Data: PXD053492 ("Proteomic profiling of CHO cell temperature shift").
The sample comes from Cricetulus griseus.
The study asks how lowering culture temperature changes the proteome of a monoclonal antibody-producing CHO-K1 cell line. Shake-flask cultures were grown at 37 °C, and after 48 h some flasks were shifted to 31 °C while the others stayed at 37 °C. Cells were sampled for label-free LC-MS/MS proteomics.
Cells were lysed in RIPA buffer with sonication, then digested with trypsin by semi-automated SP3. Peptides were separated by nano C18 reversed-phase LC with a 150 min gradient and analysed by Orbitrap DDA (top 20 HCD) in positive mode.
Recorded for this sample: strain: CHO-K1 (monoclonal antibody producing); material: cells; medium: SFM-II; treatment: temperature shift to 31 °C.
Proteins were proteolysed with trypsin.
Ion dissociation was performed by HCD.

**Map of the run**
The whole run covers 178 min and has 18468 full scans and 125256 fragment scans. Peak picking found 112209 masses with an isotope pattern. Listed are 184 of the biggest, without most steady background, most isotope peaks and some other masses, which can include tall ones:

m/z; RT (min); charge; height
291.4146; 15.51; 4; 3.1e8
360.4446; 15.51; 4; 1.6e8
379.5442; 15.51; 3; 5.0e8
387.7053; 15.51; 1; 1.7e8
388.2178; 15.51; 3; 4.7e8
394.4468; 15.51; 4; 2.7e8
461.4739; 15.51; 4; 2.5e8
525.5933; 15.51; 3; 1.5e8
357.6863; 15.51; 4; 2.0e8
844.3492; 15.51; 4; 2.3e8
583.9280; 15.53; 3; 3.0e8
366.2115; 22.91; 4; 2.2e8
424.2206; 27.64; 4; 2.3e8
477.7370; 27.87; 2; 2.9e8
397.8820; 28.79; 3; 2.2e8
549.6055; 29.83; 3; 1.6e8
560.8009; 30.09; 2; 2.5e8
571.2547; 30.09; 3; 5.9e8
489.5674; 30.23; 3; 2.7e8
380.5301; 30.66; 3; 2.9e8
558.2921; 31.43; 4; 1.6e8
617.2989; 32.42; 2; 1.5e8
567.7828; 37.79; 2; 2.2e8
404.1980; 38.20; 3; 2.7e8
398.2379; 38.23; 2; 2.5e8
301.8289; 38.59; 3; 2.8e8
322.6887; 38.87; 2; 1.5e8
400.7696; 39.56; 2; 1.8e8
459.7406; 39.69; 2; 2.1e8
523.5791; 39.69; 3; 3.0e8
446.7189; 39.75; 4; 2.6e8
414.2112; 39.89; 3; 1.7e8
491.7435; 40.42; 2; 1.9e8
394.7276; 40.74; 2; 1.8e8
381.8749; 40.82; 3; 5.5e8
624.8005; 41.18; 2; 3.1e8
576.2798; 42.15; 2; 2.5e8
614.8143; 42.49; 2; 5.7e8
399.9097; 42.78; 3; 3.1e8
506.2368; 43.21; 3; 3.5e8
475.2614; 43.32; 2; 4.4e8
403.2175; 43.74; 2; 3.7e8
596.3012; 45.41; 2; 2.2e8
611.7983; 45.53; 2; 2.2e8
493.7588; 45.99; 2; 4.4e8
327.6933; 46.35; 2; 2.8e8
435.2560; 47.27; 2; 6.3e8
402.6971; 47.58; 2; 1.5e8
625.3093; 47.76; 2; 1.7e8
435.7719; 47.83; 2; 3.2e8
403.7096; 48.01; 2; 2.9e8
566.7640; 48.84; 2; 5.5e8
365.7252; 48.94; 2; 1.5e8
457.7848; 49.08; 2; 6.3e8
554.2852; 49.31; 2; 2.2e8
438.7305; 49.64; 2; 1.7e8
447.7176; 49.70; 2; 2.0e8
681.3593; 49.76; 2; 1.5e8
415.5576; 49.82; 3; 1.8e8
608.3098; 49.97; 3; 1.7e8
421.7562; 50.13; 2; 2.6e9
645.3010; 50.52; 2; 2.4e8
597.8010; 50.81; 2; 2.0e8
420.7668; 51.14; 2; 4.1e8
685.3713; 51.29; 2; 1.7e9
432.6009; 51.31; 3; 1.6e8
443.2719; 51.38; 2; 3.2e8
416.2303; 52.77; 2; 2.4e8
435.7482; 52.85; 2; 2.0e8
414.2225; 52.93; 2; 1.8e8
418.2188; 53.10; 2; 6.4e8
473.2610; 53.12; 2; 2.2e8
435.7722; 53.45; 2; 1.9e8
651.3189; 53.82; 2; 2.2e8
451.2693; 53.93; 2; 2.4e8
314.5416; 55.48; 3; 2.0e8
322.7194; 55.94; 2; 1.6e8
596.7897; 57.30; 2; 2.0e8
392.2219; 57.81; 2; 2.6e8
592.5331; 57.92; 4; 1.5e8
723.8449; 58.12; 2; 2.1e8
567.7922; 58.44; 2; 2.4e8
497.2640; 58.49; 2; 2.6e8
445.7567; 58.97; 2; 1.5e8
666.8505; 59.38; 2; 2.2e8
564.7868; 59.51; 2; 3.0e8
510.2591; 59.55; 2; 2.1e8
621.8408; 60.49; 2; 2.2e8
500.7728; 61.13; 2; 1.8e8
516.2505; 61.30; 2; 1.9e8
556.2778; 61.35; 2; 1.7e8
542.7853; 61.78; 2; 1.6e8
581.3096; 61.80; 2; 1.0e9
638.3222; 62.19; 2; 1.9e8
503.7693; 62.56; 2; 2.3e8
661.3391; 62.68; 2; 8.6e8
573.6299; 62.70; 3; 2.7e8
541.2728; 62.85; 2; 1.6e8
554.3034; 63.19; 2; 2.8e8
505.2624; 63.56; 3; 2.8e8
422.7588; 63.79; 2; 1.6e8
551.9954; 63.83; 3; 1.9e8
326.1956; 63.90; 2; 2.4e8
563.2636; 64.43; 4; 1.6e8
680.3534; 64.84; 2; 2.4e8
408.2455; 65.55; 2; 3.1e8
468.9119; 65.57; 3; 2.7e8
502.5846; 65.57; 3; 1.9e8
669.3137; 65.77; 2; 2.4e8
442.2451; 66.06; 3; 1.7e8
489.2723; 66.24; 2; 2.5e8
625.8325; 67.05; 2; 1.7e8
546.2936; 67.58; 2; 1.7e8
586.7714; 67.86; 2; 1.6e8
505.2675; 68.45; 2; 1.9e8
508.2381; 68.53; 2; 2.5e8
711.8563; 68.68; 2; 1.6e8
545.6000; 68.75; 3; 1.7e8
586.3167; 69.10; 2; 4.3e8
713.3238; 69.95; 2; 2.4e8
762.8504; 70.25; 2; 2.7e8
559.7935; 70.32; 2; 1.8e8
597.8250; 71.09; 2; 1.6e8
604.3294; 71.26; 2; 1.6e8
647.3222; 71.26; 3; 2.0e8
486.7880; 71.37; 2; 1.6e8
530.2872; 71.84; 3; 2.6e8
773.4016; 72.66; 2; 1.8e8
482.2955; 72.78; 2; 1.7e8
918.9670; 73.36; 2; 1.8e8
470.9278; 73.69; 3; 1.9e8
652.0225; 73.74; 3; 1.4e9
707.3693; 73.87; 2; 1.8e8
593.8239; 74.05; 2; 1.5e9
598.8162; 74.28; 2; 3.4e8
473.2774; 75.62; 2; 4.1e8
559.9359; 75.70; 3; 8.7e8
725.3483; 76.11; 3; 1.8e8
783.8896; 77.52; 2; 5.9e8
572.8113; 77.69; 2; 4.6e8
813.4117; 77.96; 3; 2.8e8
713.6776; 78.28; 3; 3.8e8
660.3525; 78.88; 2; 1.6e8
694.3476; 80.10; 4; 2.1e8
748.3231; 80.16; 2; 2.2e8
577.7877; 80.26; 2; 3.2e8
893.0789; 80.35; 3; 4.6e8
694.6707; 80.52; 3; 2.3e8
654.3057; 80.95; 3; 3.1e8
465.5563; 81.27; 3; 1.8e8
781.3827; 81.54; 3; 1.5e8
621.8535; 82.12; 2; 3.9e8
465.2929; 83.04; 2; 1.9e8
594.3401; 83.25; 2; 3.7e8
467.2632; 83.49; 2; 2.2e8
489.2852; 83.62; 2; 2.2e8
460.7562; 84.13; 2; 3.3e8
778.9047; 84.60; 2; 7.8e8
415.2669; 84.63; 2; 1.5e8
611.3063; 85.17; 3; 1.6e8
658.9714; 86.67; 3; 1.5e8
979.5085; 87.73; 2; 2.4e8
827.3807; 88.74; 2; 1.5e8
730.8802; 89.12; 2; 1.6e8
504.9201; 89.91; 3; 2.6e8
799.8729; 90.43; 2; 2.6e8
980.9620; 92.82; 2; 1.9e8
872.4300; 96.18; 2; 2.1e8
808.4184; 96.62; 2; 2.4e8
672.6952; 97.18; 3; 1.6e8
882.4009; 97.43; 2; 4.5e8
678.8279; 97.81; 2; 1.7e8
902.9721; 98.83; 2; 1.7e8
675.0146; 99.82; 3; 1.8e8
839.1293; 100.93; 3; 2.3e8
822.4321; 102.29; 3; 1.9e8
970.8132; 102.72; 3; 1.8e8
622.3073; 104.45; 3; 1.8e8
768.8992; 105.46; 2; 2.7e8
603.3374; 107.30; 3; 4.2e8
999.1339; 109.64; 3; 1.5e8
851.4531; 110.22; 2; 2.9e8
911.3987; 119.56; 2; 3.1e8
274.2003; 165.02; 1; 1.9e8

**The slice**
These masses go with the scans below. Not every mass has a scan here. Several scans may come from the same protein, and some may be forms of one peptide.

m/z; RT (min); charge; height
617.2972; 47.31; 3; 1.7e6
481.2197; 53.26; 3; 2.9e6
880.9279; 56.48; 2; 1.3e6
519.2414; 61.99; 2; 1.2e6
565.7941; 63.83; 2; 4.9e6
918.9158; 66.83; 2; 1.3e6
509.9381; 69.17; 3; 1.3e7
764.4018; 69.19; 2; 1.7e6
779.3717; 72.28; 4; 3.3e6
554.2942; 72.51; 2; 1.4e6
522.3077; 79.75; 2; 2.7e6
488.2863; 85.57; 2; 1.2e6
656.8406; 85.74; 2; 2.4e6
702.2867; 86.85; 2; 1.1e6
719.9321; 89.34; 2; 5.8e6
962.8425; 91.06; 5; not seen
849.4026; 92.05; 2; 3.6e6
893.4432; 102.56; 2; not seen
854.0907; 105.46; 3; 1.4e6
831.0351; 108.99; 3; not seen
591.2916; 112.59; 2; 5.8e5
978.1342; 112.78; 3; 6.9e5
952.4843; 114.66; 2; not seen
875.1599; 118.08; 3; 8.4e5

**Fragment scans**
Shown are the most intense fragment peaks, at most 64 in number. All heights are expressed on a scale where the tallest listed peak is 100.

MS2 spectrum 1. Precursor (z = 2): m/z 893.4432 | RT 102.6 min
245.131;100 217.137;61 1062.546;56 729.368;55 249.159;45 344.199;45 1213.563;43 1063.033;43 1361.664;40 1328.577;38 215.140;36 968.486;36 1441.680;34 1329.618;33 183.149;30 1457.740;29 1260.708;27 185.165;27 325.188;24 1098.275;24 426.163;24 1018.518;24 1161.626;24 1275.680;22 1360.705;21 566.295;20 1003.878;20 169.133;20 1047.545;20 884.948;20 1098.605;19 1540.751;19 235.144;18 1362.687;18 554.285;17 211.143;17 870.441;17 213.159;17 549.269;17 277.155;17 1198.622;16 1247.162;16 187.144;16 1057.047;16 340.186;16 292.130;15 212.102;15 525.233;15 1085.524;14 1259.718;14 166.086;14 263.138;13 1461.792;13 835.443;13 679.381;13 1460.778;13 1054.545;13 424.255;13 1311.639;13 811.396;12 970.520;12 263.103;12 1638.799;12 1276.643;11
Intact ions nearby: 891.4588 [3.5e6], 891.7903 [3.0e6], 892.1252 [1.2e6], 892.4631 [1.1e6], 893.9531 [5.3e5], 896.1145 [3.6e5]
Annotated peaks: [(566.30, "y4"), (679.38, "y5"), (968.49, "y8"), (1213.56, "y11"), (1328.58, "y12"), (1441.68, "y13"), (1540.75, "y14"), (245.13, "b2"), (344.20, "b3"), (549.27, "y4-NH3"), (1329.62, "b13-H2O"), (217.14, "a2")]
Proposed peptide: IMVLDGGMGTMIQQYK with an M+1 precursor
Est. probability: 0.99
Next best: none close
From: Methionine synthase (Mtr, G3HWD4)

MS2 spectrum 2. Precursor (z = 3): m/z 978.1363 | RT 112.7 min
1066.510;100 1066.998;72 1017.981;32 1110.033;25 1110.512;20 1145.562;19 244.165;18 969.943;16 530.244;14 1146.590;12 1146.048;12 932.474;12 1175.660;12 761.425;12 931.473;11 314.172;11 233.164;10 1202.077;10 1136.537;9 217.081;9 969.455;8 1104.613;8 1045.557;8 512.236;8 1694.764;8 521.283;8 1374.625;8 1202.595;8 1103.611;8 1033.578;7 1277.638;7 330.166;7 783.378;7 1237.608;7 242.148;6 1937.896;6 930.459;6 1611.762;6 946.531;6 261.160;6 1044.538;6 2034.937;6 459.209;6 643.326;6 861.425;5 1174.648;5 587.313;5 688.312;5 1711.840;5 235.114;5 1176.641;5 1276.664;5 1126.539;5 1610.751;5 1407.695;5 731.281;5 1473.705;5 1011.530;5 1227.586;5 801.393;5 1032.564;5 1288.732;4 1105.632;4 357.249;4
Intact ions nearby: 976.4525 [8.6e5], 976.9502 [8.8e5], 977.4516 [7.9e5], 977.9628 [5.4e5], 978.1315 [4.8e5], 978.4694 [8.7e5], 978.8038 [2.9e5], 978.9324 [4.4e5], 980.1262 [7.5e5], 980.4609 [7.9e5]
Annotated peaks: [(521.28, "y4"), (783.38, "y6"), (1227.59, "y10"), (1374.63, "y11"), (1473.71, "y12"), (1610.75, "y13"), (1711.84, "y14"), (1937.90, "y16"), (969.46, "y16^2"), (2034.94, "y17"), (1017.98, "y17^2"), (1066.51, "y18^2"), (1110.03, "y19^2"), (1145.56, "y20^2"), (1202.08, "y21^2"), (1237.61, "y22^2"), (217.08, "b2"), (330.17, "b3"), (459.21, "b4"), (530.24, "b5"), (643.33, "b6"), (801.39, "b8"), (1694.76, "y14-NH3"), (1136.54, "y20-H2O^2"), (512.24, "b5-H2O"), (314.17, "internal-LEA"), (1611.76, "y13 isotope")]
Proposed peptide: SELEAIASPPPETHVFTVEDFDAFQR
Est. probability: 0.99
Next best: none close
From: Collagen alpha-1(XII) chain (H671_4g11986, A0A061I412)

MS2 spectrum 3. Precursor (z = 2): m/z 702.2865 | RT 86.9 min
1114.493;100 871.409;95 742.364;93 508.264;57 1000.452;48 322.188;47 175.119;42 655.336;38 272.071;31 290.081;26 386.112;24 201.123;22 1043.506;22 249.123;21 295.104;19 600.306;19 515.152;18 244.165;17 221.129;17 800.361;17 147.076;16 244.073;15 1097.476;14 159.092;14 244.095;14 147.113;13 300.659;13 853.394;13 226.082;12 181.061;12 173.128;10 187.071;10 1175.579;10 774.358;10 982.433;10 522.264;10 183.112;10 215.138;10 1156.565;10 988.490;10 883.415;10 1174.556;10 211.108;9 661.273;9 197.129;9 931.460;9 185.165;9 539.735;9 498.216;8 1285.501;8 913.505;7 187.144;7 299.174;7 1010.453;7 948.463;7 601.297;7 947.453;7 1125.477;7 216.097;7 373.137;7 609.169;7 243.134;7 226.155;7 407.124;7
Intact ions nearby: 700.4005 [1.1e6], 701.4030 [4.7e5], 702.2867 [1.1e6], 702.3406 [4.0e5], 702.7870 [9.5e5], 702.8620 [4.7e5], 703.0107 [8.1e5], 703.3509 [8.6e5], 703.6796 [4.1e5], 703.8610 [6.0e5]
Annotated peaks: [(175.12, "y1"), (322.19, "y2"), (508.26, "y3"), (655.34, "y4"), (742.36, "y5"), (871.41, "y6"), (1000.45, "y7"), (1114.49, "y8"), (290.08, "b2"), (853.39, "y6-H2O"), (982.43, "y7-H2O"), (1097.48, "y8-NH3"), (272.07, "b2-H2O"), (386.11, "b3-H2O"), (515.15, "b4-H2O"), (216.10, "internal-NE-CO"), (226.08, "internal-NE-H2O"), (244.10, "internal-NE"), (373.14, "internal-NEE"), (159.09, "immonium W")]
Proposed peptide: EC(+57.02)NEESFWFR
Est. probability: 0.99
Next best: none close
From: OCIA domain-containing protein 1 (Ociad1, G3IEB4)

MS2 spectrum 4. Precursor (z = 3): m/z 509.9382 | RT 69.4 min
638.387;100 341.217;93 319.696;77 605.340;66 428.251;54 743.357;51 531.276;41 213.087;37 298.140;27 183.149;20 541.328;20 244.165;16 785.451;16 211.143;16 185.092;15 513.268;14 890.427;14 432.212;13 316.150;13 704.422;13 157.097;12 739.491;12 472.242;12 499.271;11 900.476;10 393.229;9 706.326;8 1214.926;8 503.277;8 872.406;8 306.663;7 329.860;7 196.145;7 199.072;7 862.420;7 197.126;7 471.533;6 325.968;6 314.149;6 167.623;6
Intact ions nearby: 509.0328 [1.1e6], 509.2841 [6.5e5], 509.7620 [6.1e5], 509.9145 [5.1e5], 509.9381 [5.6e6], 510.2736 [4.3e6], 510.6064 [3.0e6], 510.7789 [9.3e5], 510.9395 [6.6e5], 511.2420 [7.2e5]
Annotated peaks: [(244.17, "y2"), (341.22, "y3"), (428.25, "y4"), (541.33, "y5"), (638.39, "y6"), (319.70, "y6^2"), (785.45, "y7"), (393.23, "y7^2"), (900.48, "y8"), (499.27, "y9^2"), (432.21, "b4"), (531.28, "b5"), (743.36, "b7"), (890.43, "b8"), (513.27, "b5-H2O"), (872.41, "b8-H2O"), (157.10, "internal-SP-CO"), (183.15, "internal-PL-CO"), (185.09, "internal-SP"), (197.13, "internal-VP"), (211.14, "internal-PL"), (213.09, "internal-PD"), (298.14, "internal-ESV-H2O"), (316.15, "internal-ESV")]
Proposed peptide: SKESVPDFPLSPPK
Est. probability: 0.99
Next best: none close
From: 1-alkyl-2-acetylglycerophosphocholine esterase (H671_2g6450, A0A061IHN3)

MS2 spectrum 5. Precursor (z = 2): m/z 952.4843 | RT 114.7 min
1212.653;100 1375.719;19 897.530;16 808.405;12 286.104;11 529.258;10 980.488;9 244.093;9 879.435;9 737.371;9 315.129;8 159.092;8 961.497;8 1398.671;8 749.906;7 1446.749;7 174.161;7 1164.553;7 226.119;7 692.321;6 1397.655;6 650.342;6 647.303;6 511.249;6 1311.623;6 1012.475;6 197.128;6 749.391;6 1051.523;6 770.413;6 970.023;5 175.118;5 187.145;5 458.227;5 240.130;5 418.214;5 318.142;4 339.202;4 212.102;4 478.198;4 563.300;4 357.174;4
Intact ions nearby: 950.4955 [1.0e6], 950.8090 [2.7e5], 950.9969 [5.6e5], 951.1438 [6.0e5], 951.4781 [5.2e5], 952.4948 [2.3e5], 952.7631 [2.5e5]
Annotated peaks: [(175.12, "y1"), (418.21, "y3"), (897.53, "y8"), (1212.65, "y11"), (1375.72, "y12"), (1446.75, "y13"), (458.23, "b4"), (529.26, "b5"), (692.32, "b6"), (197.13, "b2-H2O"), (511.25, "b5-H2O"), (187.15, "a2"), (244.09, "internal-NE"), (315.13, "internal-NEA"), (357.17, "internal-LNE"), (159.09, "immonium W")]
Proposed peptide: TLNEAYPSMPVGIIGWR
Est. probability: 0.90
Next best: none close
From: Translation initiation factor IF-2, mitochondrial (Mtif2, A0A061IMM1)

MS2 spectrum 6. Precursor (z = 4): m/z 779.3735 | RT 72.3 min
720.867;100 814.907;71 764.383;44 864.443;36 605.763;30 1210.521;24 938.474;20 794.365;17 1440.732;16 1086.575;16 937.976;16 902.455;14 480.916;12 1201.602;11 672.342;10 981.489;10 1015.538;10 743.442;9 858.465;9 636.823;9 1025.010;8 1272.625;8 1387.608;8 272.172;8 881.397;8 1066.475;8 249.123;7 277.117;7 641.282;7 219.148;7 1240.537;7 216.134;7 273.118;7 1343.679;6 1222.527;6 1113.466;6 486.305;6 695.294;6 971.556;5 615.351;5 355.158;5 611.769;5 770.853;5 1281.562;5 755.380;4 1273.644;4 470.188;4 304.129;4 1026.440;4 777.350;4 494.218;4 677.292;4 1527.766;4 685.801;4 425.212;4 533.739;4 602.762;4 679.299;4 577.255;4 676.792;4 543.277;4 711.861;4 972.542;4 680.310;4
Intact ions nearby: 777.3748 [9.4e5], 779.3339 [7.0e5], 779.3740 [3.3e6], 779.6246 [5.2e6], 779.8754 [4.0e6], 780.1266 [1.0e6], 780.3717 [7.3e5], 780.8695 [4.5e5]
Annotated peaks: [(272.17, "y2"), (486.31, "y4"), (615.35, "y5"), (743.44, "y6"), (858.47, "y7"), (971.56, "y8"), (1086.58, "y9"), (1201.60, "y10"), (1272.63, "y11"), (636.82, "y11^2"), (1343.68, "y12"), (672.34, "y12^2"), (1440.73, "y13"), (720.87, "y13^2"), (480.92, "y13^3"), (1527.77, "y14"), (764.38, "y14^2"), (814.91, "y15^2"), (864.44, "y16^2"), (937.98, "y17^2"), (981.49, "y18^2"), (1025.01, "y19^2"), (216.13, "b2"), (494.22, "b4"), (695.29, "b6"), (794.37, "b7"), (881.40, "b8"), (1066.48, "b10"), (533.74, "b10^2"), (577.26, "b11^2"), (1240.54, "b12"), (1387.61, "b13"), (711.86, "y13-H2O^2"), (755.38, "y14-H2O^2"), (677.29, "b6-H2O"), (1222.53, "b12-H2O"), (611.77, "b12-H2O^2"), (685.80, "b13-NH3^2"), (273.12, "internal-SGQ"), (355.16, "internal-PAAD"), (470.19, "internal-PAADD"), (938.47, "y17^2 isotope")]
Proposed peptide: SKYDSNVSGQSSFVTSPAADDIDKETLPR
Est. probability: 0.99
Next best: none close
From: OCIA domain-containing protein 1 (Ociad1, G3IEB4)

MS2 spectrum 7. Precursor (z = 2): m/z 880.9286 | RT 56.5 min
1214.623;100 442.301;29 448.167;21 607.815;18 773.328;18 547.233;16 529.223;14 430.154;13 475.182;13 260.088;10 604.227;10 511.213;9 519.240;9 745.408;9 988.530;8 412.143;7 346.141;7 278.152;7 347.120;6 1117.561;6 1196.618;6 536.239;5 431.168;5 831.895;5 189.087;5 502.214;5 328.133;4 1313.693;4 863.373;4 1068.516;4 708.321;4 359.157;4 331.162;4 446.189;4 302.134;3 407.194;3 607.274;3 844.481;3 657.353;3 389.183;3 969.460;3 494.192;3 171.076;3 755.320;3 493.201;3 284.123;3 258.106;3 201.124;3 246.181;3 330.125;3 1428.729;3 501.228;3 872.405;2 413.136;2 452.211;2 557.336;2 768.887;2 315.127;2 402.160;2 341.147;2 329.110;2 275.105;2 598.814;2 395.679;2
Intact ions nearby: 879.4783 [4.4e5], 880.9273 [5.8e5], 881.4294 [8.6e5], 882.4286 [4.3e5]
Annotated peaks: [(246.18, "y2"), (442.30, "y4"), (745.41, "y7"), (844.48, "y8"), (988.53, "y10"), (1117.56, "y11"), (1214.62, "y12"), (607.82, "y12^2"), (1313.69, "y13"), (657.35, "y13^2"), (1428.73, "y14"), (189.09, "b2"), (448.17, "b5"), (547.23, "b6"), (773.33, "b8"), (1196.62, "y12-H2O"), (598.81, "y12-H2O^2"), (171.08, "b2-H2O"), (258.11, "b3-H2O"), (315.13, "b4-H2O"), (430.15, "b5-H2O"), (529.22, "b6-H2O"), (755.32, "b8-H2O"), (519.24, "a6"), (260.09, "internal-SGD"), (284.12, "internal-PEG"), (331.16, "internal-GSVS"), (347.12, "internal-SSGD"), (359.16, "internal-SGDV")]
Proposed peptide: TSSGDVPEGSVSTDPVVK
Est. probability: 0.99
Next best: none close
From: WASH complex subunit 4 (Washc4, A0A8C2LGZ2)

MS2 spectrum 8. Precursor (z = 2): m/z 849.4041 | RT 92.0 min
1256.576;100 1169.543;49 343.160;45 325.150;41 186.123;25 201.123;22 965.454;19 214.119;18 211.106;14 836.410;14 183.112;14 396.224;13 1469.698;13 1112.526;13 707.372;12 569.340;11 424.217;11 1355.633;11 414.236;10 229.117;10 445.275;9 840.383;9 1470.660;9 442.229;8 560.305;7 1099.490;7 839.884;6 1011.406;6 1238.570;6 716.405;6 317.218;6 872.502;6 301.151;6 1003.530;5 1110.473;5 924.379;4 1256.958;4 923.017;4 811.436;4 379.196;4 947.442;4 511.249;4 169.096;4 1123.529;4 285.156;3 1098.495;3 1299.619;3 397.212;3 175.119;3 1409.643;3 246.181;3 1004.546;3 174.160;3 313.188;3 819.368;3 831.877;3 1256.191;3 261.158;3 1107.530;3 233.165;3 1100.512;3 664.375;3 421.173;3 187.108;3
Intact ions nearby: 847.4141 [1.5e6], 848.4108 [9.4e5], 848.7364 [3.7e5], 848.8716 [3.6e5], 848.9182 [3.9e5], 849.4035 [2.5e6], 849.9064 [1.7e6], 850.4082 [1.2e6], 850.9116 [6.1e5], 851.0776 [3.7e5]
Annotated peaks: [(246.18, "y2"), (317.22, "y3"), (445.28, "y4"), (560.31, "y5"), (707.37, "y6"), (836.41, "y7"), (965.45, "y8"), (1112.53, "y9"), (1169.54, "y10"), (1256.58, "y11"), (1355.63, "y12"), (1469.70, "y13"), (229.12, "b2"), (343.16, "b3"), (442.23, "b4"), (947.44, "y8-H2O"), (1238.57, "y11-H2O"), (211.11, "b2-H2O"), (325.15, "b3-H2O"), (424.22, "b4-H2O"), (511.25, "b5-H2O"), (201.12, "a2"), (414.24, "a4"), (169.10, "internal-VS-H2O"), (186.12, "internal-VN-CO"), (187.11, "internal-VS"), (214.12, "internal-VN"), (301.15, "internal-NVS"), (313.19, "internal-VNV"), (421.17, "internal-SGFE")]
Proposed peptide: EVNVSGFEEFDQAVK
Est. probability: 0.99
Next best: none close
From: Thioredoxin domain-containing protein 17 (I79_013736, G3HSA7)

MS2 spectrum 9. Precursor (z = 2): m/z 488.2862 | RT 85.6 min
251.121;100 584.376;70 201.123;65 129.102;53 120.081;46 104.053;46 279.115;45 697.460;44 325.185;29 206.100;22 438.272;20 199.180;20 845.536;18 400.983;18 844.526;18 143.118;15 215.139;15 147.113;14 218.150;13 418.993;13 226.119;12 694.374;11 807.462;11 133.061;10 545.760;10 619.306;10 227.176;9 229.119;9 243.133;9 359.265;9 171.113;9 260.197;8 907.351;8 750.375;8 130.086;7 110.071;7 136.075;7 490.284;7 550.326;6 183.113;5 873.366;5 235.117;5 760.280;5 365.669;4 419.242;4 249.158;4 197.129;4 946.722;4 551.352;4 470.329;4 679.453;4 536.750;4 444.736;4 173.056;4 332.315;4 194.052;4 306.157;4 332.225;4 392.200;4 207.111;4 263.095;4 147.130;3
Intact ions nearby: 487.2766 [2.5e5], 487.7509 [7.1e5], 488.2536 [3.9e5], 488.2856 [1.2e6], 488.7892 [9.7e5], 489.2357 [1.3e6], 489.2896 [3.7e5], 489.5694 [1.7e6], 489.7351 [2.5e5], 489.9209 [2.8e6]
Annotated peaks: [(147.11, "y1"), (260.20, "y2"), (359.27, "y3"), (584.38, "y5"), (697.46, "y6"), (844.53, "y7"), (279.12, "b2"), (392.20, "b3"), (129.10, "y1-H2O"), (130.09, "y1-NH3"), (251.12, "a2"), (226.12, "internal-PQ"), (325.19, "internal-PQV"), (438.27, "internal-LPQV"), (104.05, "immonium M"), (120.08, "immonium F"), (845.54, "y7 isotope")]
Proposed peptide: MFLPQVIK
Est. probability: 0.99
Next best: none close
From: Methionine synthase (Mtr, G3HWD4)

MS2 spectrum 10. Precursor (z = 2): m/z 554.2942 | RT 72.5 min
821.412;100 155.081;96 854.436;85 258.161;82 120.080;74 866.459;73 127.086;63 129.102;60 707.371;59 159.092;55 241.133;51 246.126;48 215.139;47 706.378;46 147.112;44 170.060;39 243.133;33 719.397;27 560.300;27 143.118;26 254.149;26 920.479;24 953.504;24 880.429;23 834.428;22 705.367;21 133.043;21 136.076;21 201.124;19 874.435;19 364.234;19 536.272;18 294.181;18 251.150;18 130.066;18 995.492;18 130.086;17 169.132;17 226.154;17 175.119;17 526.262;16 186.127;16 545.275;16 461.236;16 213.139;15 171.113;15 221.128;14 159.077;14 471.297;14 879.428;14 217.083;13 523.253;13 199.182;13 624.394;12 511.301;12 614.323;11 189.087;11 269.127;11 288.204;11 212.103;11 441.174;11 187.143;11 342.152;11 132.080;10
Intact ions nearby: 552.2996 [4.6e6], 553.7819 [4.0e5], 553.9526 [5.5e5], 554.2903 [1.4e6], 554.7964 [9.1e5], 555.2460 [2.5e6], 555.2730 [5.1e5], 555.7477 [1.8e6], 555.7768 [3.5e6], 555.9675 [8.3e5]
Annotated peaks: [(147.11, "y1"), (461.24, "y4"), (560.30, "y5"), (707.37, "y6"), (854.44, "y7"), (953.50, "y8"), (155.08, "b2"), (254.15, "b3"), (129.10, "y1-H2O"), (130.09, "y1-NH3"), (127.09, "a2"), (226.15, "a3"), (120.08, "immonium F")]
Proposed peptide: GPVFFVNAEK
Est. probability: 0.99
Next best: none close
From: 1-alkyl-2-acetylglycerophosphocholine esterase (H671_2g6450, A0A061IHN3)

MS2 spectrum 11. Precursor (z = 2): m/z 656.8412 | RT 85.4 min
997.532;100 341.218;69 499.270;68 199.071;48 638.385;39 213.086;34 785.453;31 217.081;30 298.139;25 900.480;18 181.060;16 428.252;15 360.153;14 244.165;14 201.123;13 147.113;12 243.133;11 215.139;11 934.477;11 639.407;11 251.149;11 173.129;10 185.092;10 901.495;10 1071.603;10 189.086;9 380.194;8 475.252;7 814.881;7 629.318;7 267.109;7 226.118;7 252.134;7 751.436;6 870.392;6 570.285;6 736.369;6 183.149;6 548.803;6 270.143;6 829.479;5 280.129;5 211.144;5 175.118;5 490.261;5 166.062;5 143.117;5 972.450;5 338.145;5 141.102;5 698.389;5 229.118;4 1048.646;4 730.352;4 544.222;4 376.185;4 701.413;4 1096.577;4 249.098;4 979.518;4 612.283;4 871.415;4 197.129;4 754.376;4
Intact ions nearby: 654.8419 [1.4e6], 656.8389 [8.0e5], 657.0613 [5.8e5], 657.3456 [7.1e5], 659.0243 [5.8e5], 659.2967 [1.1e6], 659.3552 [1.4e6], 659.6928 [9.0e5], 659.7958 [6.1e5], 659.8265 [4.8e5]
Against scan 4, the neutral mass is about 215.12 Da lighter. Recurring here: that scan's y2, y3, y4, y6, y7, y8 and y9^2. Moved by the same mass: that scan's b4 to 217.08 (b2 here).
Annotated peaks: [(147.11, "y1"), (244.17, "y2"), (341.22, "y3"), (428.25, "y4"), (638.39, "y6"), (785.45, "y7"), (900.48, "y8"), (997.53, "y9"), (499.27, "y9^2"), (548.80, "y10^2"), (217.08, "b2"), (979.52, "y9-H2O"), (490.26, "y9-H2O^2"), (199.07, "b2-H2O"), (298.14, "b3-H2O"), (189.09, "a2"), (173.13, "internal-LS-CO"), (183.15, "internal-PL-CO"), (185.09, "internal-SP"), (197.13, "internal-VP"), (201.12, "internal-LS"), (211.14, "internal-PL"), (213.09, "internal-PD"), (360.15, "internal-PDF")]
Proposed peptide: ESVPDFPLSPPK
Est. probability: 0.99
Next best: none close
From: 1-alkyl-2-acetylglycerophosphocholine esterase (H671_2g6450, A0A061IHN3)

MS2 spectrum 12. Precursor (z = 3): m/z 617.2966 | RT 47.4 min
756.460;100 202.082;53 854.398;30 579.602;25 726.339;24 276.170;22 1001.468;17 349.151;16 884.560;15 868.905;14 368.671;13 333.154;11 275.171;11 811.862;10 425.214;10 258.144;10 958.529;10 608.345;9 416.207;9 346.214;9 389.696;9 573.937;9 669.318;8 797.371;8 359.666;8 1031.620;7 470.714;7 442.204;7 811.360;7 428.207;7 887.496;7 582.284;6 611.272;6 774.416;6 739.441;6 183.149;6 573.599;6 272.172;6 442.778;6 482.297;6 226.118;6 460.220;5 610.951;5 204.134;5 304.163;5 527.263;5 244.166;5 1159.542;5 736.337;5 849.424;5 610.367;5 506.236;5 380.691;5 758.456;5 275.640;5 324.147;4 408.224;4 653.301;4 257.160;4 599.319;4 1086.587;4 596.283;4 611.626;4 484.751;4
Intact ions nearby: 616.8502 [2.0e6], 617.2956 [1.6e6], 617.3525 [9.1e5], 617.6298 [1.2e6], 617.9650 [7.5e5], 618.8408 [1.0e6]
Annotated peaks: [(204.13, "y2"), (408.22, "y4"), (582.28, "y6"), (669.32, "y7"), (726.34, "y8"), (797.37, "y9"), (854.40, "y10"), (1001.47, "y11"), (1159.54, "y13"), (868.91, "y18^2"), (579.60, "y18^3"), (389.70, "b7^2"), (849.42, "b8"), (425.21, "b8^2"), (527.26, "b10^2"), (811.36, "y17-H2O^2"), (811.86, "y17-NH3^2"), (380.69, "b7-H2O^2"), (416.21, "b8-H2O^2"), (183.15, "a2"), (611.63, "precursor-NH3^3"), (333.15, "internal-FGAG")]
Proposed peptide: LPQQSHSAFGAGSSSGFGK
Est. probability: 0.99
Next best: none close
From: ATP-dependent RNA helicase DDX42 (Ddx42, G3HCV0)
Apparently also in the isolation window: SNFKPSLLAQK, charge 2, m/z 616.85; its peaks: b2 202.08, y2 275.17, b3 349.15, y7 756.46, b7 774.42, y8 884.56, b8 887.50, b9 958.53, y9 1031.62, b10 1086.59

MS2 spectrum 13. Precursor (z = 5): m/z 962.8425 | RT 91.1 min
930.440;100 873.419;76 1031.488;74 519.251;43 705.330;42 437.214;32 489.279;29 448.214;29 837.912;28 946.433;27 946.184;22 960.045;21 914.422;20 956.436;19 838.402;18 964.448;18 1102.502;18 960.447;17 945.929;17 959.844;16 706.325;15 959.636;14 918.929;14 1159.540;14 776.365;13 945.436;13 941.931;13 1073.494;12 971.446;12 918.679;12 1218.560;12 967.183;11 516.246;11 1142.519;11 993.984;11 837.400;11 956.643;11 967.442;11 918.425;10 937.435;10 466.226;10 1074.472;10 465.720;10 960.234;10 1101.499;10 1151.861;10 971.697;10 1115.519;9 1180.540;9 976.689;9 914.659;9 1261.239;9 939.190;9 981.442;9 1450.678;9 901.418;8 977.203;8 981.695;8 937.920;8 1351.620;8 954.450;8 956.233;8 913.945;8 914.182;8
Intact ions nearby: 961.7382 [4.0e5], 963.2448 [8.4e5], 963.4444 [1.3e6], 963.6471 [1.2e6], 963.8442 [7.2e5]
Annotated peaks: no ion series assigned
Proposed peptide: unassigned

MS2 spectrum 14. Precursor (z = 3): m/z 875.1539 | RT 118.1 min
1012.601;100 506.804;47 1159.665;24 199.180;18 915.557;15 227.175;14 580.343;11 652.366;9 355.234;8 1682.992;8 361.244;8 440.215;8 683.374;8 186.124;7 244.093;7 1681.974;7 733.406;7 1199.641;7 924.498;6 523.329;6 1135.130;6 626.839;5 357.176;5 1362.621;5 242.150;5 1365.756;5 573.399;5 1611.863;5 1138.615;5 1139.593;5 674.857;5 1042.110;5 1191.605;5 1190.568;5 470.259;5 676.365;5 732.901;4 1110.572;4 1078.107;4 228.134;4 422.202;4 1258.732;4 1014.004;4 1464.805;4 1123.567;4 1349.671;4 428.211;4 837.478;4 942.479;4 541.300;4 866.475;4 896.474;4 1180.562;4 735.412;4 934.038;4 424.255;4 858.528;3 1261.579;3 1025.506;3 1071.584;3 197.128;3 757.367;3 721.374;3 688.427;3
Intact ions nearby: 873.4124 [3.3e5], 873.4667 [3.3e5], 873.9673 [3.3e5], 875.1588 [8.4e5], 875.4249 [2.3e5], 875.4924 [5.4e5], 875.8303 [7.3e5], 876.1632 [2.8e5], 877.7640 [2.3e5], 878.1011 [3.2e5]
Annotated peaks: [(361.24, "y3"), (573.40, "y5"), (688.43, "y6"), (858.53, "y8"), (915.56, "y9"), (1012.60, "y10"), (506.80, "y10^2"), (1159.67, "y11"), (580.34, "y11^2"), (1258.73, "y12"), (1681.97, "y16"), (934.04, "y18^2"), (1042.11, "y20^2"), (1135.13, "y22^2"), (227.18, "b2"), (355.23, "b3"), (470.26, "b4"), (541.30, "b5"), (757.37, "b7"), (942.48, "b9"), (1138.62, "b11"), (1365.76, "b13"), (683.37, "b13^2"), (1464.81, "b14"), (732.90, "b14^2"), (1611.86, "b15"), (674.86, "b13-NH3^2"), (199.18, "a2"), (186.12, "internal-GK"), (197.13, "internal-PV"), (228.13, "internal-LN"), (242.15, "internal-LQ"), (244.09, "internal-QD"), (357.18, "internal-LQD"), (424.26, "internal-PVLN"), (428.21, "internal-LQDA"), (440.22, "internal-PGGLD"), (733.41, "b14^2 isotope")]
Proposed peptide: ILQDASEGKPVLNVFPGGLDLVTLK
Est. probability: 0.99
Next best: none close
From: 1-alkyl-2-acetylglycerophosphocholine esterase (H671_2g6450, A0A061IHN3)

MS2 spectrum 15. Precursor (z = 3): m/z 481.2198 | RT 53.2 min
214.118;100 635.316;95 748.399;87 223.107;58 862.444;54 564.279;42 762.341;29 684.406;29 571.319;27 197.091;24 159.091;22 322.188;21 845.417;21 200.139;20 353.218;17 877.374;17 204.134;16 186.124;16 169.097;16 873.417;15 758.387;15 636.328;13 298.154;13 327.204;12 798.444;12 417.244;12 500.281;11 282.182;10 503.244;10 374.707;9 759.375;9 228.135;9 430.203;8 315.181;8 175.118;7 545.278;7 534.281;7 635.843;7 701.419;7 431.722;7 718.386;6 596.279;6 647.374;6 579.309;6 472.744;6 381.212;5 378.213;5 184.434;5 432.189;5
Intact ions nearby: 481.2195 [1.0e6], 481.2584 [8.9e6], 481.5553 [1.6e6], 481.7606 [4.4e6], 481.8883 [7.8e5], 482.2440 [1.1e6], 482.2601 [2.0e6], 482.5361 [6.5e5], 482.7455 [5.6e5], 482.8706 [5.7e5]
Annotated peaks: [(175.12, "y1"), (322.19, "y2"), (762.34, "y6"), (877.37, "y7"), (503.24, "y8^2"), (596.28, "y9^2"), (223.11, "a2"), (159.09, "immonium W")]
Proposed peptide: SYWKDPNNDFR
Est. probability: 0.99
Next best: none close
From: Thioredoxin domain-containing protein 17 (I79_013736, G3HSA7)
Apparently also in the isolation window: VNLAM(+15.99)NVGK, charge 2, m/z 481.26; its peaks: y2 204.13, b2 214.12, b3 327.20, y4 417.24, y5 564.28, y6 635.32, y7 748.40, b7 758.39, y8 862.44

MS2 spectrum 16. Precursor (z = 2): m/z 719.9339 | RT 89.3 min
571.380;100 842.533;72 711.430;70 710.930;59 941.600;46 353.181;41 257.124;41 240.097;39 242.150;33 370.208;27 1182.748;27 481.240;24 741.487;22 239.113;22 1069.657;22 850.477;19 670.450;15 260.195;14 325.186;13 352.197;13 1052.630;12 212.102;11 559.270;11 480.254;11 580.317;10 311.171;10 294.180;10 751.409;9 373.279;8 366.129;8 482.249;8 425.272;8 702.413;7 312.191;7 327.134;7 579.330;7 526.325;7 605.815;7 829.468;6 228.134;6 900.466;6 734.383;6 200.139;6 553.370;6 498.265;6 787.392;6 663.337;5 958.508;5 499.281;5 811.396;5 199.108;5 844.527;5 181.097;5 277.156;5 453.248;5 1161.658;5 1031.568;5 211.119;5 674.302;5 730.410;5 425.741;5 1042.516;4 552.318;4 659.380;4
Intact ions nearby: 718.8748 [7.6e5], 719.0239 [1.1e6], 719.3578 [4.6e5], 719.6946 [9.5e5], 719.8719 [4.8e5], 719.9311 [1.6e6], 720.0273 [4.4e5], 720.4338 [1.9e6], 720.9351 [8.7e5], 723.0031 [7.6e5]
Annotated peaks: [(260.20, "y2"), (373.28, "y3"), (571.38, "y5"), (670.45, "y6"), (741.49, "y7"), (842.53, "y8"), (941.60, "y9"), (1069.66, "y10"), (1182.75, "y11"), (257.12, "b2"), (370.21, "b3"), (498.27, "b4"), (553.37, "y5-H2O"), (1052.63, "y10-NH3"), (526.33, "y10-H2O^2"), (239.11, "b2-H2O"), (240.10, "b2-NH3"), (352.20, "b3-H2O"), (353.18, "b3-NH3"), (480.25, "b4-H2O"), (481.24, "b4-NH3"), (579.33, "b5-H2O"), (751.41, "b7-H2O"), (850.48, "b8-H2O"), (1161.66, "b11-H2O"), (710.93, "precursor-H2O^2"), (181.10, "internal-PT-H2O"), (199.11, "internal-PT"), (200.14, "internal-QV-CO"), (228.13, "internal-QV"), (242.15, "internal-QL"), (294.18, "internal-PTL-H2O"), (312.19, "internal-PTL"), (425.27, "internal-PTLL"), (711.43, "precursor-H2O^2 isotope")]
Proposed peptide: QQLQVTAVPTLLK
Est. probability: 0.99
Next best: none close
From: Thioredoxin domain-containing protein 17 (I79_013736, G3HSA7)

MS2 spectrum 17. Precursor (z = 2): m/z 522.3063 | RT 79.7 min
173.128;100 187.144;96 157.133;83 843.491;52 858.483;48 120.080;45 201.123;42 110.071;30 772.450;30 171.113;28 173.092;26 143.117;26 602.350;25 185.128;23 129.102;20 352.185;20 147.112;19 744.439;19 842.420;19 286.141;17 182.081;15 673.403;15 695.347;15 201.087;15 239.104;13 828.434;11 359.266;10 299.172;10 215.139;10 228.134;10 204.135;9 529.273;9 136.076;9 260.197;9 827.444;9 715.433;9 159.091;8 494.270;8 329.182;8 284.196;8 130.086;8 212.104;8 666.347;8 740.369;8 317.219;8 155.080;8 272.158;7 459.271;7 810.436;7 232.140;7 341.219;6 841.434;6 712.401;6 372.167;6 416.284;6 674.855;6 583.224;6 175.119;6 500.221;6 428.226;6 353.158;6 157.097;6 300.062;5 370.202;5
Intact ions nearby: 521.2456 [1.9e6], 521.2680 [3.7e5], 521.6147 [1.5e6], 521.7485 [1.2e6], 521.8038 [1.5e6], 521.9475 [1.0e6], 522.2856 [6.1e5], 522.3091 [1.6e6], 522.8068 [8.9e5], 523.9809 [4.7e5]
Annotated peaks: [(147.11, "y1"), (204.14, "y2"), (317.22, "y3"), (416.28, "y4"), (602.35, "y6"), (715.43, "y7"), (772.45, "y8"), (843.49, "y9"), (201.12, "b2"), (272.16, "b3"), (329.18, "b4"), (129.10, "y1-H2O"), (130.09, "y1-NH3"), (173.13, "a2"), (228.13, "internal-GIG"), (286.14, "internal-GEV"), (299.17, "internal-AGIG")]
Proposed peptide: SLAGIGEVLGK
Est. probability: 0.99
Next best: none close
From: Barrier-to-autointegration factor (Banf1, G3I2F5)

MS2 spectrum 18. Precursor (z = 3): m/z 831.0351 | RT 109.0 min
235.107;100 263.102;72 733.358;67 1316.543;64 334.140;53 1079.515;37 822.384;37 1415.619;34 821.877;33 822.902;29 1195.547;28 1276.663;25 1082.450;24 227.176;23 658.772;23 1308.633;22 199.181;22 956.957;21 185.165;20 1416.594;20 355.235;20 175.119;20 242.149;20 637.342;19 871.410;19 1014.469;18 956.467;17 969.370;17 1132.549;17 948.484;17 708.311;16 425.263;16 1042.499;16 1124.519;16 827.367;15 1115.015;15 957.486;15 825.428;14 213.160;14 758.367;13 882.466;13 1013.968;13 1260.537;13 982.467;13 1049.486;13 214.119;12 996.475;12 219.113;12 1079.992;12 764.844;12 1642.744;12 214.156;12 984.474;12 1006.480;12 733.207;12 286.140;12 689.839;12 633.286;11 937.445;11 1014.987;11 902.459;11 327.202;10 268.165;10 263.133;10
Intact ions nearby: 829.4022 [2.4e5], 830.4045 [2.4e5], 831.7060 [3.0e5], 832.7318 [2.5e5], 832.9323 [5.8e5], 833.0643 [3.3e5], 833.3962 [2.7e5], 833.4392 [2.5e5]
Annotated peaks: [(175.12, "y1"), (425.26, "y3"), (637.34, "y5"), (825.43, "y7"), (1316.54, "y12"), (658.77, "y12^2"), (1415.62, "y13"), (708.31, "y13^2"), (764.84, "y14^2"), (1642.74, "y15"), (821.88, "y15^2"), (871.41, "y16^2"), (956.47, "y18^2"), (1013.97, "y19^2"), (1115.02, "y21^2"), (263.10, "b2"), (334.14, "b3"), (235.11, "a2"), (185.17, "internal-LV-CO"), (213.16, "internal-LV"), (214.12, "internal-VN"), (219.11, "internal-FA"), (286.14, "internal-DGL"), (327.20, "internal-LVN"), (822.38, "y15^2 isotope"), (1014.47, "y19^2 isotope")]
Proposed peptide: DFAMDGLVNIVGGC(+57.02)C(+57.02)GSTPDHIR
Est. probability: 0.90
Next best: none close
From: Methionine synthase (Mtr, G3HWD4)

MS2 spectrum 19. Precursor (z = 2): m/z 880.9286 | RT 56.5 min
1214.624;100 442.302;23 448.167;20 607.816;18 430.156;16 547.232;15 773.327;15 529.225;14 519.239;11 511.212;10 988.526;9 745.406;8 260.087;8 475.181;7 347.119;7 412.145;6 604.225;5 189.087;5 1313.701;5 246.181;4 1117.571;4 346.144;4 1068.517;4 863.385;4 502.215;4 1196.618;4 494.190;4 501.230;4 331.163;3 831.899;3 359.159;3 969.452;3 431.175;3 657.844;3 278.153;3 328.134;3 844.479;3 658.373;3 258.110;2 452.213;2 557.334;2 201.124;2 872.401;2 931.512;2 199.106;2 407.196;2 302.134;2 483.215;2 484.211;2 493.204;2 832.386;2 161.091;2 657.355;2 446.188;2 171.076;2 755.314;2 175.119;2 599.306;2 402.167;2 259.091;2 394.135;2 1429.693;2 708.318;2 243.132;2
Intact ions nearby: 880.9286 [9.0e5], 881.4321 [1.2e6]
Same precursor as scan 7 and at about the same time. Recurring here: scan 7's y7, y8, y10, y11, y12, y12^2, y13 and y13^2.
Annotated peaks: [(246.18, "y2"), (442.30, "y4"), (557.33, "y5"), (658.37, "y6"), (745.41, "y7"), (844.48, "y8"), (931.51, "y9"), (988.53, "y10"), (1117.57, "y11"), (1214.62, "y12"), (607.82, "y12^2"), (1313.70, "y13"), (657.36, "y13^2"), (189.09, "b2"), (448.17, "b5"), (547.23, "b6"), (773.33, "b8"), (1196.62, "y12-H2O"), (599.31, "y12-NH3^2"), (171.08, "b2-H2O"), (258.11, "b3-H2O"), (430.16, "b5-H2O"), (529.23, "b6-H2O"), (755.31, "b8-H2O"), (161.09, "a2"), (519.24, "a6"), (872.40, "precursor-NH3^2"), (260.09, "internal-SGD"), (331.16, "internal-GSVS"), (347.12, "internal-SSGD"), (359.16, "internal-SGDV")]
Proposed peptide: TSSGDVPEGSVSTDPVVK
Est. probability: 0.99
Next best: none close
From: WASH complex subunit 4 (Washc4, A0A8C2LGZ2)

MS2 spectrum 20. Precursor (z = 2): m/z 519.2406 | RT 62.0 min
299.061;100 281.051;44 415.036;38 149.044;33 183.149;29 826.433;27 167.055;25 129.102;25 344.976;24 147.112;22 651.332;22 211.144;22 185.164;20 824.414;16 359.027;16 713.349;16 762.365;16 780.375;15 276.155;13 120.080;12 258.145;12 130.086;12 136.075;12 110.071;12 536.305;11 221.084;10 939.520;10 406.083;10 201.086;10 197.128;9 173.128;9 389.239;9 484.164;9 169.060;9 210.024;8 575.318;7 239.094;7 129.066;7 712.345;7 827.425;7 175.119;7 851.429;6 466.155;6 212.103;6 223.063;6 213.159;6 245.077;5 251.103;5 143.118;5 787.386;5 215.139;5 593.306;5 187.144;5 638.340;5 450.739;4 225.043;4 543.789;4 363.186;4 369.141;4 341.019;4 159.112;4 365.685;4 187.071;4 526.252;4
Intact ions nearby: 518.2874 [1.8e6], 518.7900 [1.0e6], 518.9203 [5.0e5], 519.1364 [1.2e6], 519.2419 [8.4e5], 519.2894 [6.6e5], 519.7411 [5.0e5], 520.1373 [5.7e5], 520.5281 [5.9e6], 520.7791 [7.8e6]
Annotated peaks: [(147.11, "y1"), (276.16, "y2"), (389.24, "y3"), (536.31, "y4"), (651.33, "y5"), (780.38, "y6"), (187.07, "b2"), (129.10, "y1-H2O"), (130.09, "y1-NH3"), (258.15, "y2-H2O"), (762.37, "y6-H2O"), (169.06, "b2-H2O"), (369.14, "b4-H2O"), (484.16, "b5-H2O"), (120.08, "immonium F")]
Proposed peptide: EGAEDFLEK
Est. probability: 0.99
Next best: none close
From: Methionine synthase (Mtr, G3HWD4)

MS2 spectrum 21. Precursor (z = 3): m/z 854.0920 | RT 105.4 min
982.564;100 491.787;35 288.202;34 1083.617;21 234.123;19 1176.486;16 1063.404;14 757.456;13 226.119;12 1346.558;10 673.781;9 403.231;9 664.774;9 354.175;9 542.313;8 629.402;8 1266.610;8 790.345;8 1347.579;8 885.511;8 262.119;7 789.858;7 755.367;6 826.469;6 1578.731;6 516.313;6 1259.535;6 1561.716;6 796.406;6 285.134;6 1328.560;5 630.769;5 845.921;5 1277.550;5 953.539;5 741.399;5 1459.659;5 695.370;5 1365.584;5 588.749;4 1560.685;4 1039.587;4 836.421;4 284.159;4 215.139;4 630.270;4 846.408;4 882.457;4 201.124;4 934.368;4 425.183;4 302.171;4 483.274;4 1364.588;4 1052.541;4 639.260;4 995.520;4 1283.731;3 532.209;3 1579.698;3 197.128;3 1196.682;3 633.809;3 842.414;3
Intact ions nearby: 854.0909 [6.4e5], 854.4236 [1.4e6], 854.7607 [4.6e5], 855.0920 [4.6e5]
Annotated peaks: [(288.20, "y2"), (403.23, "y3"), (516.31, "y4"), (629.40, "y5"), (757.46, "y6"), (885.51, "y7"), (982.56, "y8"), (491.79, "y8^2"), (1083.62, "y9"), (542.31, "y9^2"), (1196.68, "y10"), (1283.73, "y11"), (262.12, "b2"), (425.18, "b3"), (934.37, "b7"), (1063.40, "b8"), (532.21, "b8^2"), (1176.49, "b9"), (588.75, "b9^2"), (1277.55, "b10"), (1364.59, "b11"), (1578.73, "b13"), (789.86, "b13^2"), (483.27, "y8-NH3^2"), (1259.54, "b10-H2O"), (630.27, "b10-H2O^2"), (630.77, "b10-NH3^2"), (1346.56, "b11-H2O"), (673.78, "b11-H2O^2"), (1459.66, "b12-H2O"), (1560.69, "b13-H2O"), (234.12, "a2"), (197.13, "internal-IT-H2O"), (201.12, "internal-SL"), (215.14, "internal-IT"), (226.12, "internal-PQ"), (284.16, "internal-ITS-H2O"), (302.17, "internal-ITS"), (354.18, "internal-PQQ"), (695.37, "internal-PQQLID"), (1365.58, "b11 isotope")]
Proposed peptide: NFYNEHEEITSLTPQQLIDLR
Est. probability: 0.99
Next best: none close
From: ATP-dependent RNA helicase DDX42 (Ddx42, G3HCV0)

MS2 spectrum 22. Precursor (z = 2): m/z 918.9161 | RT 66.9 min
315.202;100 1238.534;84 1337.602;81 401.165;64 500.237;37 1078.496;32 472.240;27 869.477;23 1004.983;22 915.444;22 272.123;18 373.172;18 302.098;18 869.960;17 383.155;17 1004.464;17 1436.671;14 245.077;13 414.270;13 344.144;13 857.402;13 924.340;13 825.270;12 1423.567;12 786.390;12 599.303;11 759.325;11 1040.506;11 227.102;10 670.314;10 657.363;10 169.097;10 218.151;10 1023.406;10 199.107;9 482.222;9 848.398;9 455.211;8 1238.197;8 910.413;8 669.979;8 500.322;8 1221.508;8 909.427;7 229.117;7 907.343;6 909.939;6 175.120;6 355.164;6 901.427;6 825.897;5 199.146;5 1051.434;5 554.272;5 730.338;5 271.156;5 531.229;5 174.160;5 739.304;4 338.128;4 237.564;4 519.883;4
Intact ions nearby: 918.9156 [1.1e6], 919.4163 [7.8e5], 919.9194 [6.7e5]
Annotated peaks: [(218.15, "y2"), (315.20, "y3"), (414.27, "y4"), (657.36, "y6"), (786.39, "y7"), (915.44, "y8"), (1078.50, "y9"), (1238.53, "y10"), (1337.60, "y11"), (1436.67, "y12"), (272.12, "b3"), (401.17, "b4"), (500.24, "b5"), (599.30, "b6"), (759.33, "b7"), (1051.43, "b9"), (1423.57, "b12"), (1221.51, "y10-NH3"), (383.16, "b4-H2O"), (482.22, "b5-H2O"), (373.17, "a4"), (472.24, "a5"), (910.41, "precursor-NH3^2"), (169.10, "internal-PA"), (199.15, "internal-VV"), (229.12, "internal-EV"), (245.08, "internal-DE"), (302.10, "internal-GDE"), (344.14, "internal-DEV")]
Proposed peptide: VGDEVVC(+57.02)YEENEVPAK
Est. probability: 0.99
Next best: none close
From: Translation initiation factor IF-2, mitochondrial (Mtif2, A0A061IMM1)

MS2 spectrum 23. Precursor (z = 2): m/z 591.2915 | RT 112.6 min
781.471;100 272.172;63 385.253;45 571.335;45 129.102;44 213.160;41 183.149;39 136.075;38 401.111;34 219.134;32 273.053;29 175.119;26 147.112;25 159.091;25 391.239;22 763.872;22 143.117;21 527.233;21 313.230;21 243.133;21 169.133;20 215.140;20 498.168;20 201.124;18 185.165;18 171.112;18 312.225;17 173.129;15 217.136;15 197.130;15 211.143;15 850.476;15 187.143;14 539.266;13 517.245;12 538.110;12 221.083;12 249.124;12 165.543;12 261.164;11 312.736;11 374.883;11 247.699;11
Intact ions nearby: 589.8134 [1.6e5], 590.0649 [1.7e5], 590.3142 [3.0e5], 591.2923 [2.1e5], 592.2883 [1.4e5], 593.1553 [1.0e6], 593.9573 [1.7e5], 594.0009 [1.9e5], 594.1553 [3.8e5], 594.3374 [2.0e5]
Annotated peaks: [(175.12, "y1"), (272.17, "y2"), (385.25, "y3"), (571.34, "y4"), (781.47, "y6"), (391.24, "y6^2"), (273.05, "b2"), (401.11, "b3"), (498.17, "b4"), (159.09, "immonium W")]
Proposed peptide: C(+39.99)EQPLWIPR
Est. probability: 0.75
Next best: none close
From: 1-alkyl-2-acetylglycerophosphocholine esterase (H671_2g6450, A0A061IHN3), if the peptide is right

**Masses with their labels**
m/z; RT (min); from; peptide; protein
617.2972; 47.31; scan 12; LPQQSHSAFGAGSSSGFGK; Ddx42
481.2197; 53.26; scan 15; SYWKDPNNDFR; Thioredoxin domain-containing protein 17 (G3HSA7)
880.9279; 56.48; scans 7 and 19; TSSGDVPEGSVSTDPVVK; Washc4
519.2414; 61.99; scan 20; EGAEDFLEK; Mtr
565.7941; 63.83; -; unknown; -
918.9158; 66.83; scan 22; VGDEVVC(+57.02)YEENEVPAK; Mtif2
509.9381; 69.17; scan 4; SKESVPDFPLSPPK; 1-alkyl-2-acetylglycerophosphocholine esterase (A0A061IHN3)
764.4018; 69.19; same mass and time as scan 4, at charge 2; SKESVPDFPLSPPK; 1-alkyl-2-acetylglycerophosphocholine esterase (A0A061IHN3)
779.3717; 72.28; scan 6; SKYDSNVSGQSSFVTSPAADDIDKETLPR; Ociad1
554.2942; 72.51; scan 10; GPVFFVNAEK; 1-alkyl-2-acetylglycerophosphocholine esterase (A0A061IHN3)
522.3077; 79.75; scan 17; SLAGIGEVLGK; Banf1
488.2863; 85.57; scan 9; MFLPQVIK; Mtr
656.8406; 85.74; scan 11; ESVPDFPLSPPK; 1-alkyl-2-acetylglycerophosphocholine esterase (A0A061IHN3)
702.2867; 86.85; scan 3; EC(+57.02)NEESFWFR; Ociad1
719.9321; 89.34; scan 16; QQLQVTAVPTLLK; Thioredoxin domain-containing protein 17 (G3HSA7)
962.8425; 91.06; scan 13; unknown; -
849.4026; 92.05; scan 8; EVNVSGFEEFDQAVK; Thioredoxin domain-containing protein 17 (G3HSA7)
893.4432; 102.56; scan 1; IMVLDGGMGTMIQQYK with an M+1 precursor; Mtr
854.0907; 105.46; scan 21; NFYNEHEEITSLTPQQLIDLR; Ddx42
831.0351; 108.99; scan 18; DFAMDGLVNIVGGC(+57.02)C(+57.02)GSTPDHIR; Mtr
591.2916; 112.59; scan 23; C(+39.99)EQPLWIPR (uncertain); 1-alkyl-2-acetylglycerophosphocholine esterase (A0A061IHN3), if the peptide is right
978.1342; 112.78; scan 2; SELEAIASPPPETHVFTVEDFDAFQR; Collagen alpha-1(XII) chain (A0A061I412)
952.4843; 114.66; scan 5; TLNEAYPSMPVGIIGWR; Mtif2
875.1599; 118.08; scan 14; ILQDASEGKPVLNVFPGGLDLVTLK; 1-alkyl-2-acetylglycerophosphocholine esterase (A0A061IHN3)

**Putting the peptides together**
- Scans 1, 9, 18 and 20: 4 peptides of Methionine synthase (Mtr, G3HWD4). These scans cover residues 17-32, 298-320, 464-472 and 716-723 of its 1253 residues.
- Scans 3 and 6: 2 peptides of OCIA domain-containing protein 1 (Ociad1, G3IEB4). These scans cover residues 37-46 and 132-160 of its 247 residues.
- Scans 4, 10, 11 and 14: 4 peptides of 1-alkyl-2-acetylglycerophosphocholine esterase (H671_2g6450, A0A061IHN3). These scans cover residues 221-245, 298-307 and 496-509 of its 617 residues. Scan 23 may belong here too.
- Scans 5 and 22: 2 peptides of Translation initiation factor IF-2, mitochondrial (Mtif2, A0A061IMM1). These scans cover residues 413-429 and 712-727 of its 734 residues.
- Scans 8, 15 and 16: 3 peptides of Thioredoxin domain-containing protein 17 (I79_013736, G3HSA7). These scans cover residues 59-73 and 128-151 of its 176 residues.
- Scans 12 and 21: 2 peptides of ATP-dependent RNA helicase DDX42 (Ddx42, G3HCV0). These scans cover residues 31-49 and 215-235 of its 928 residues.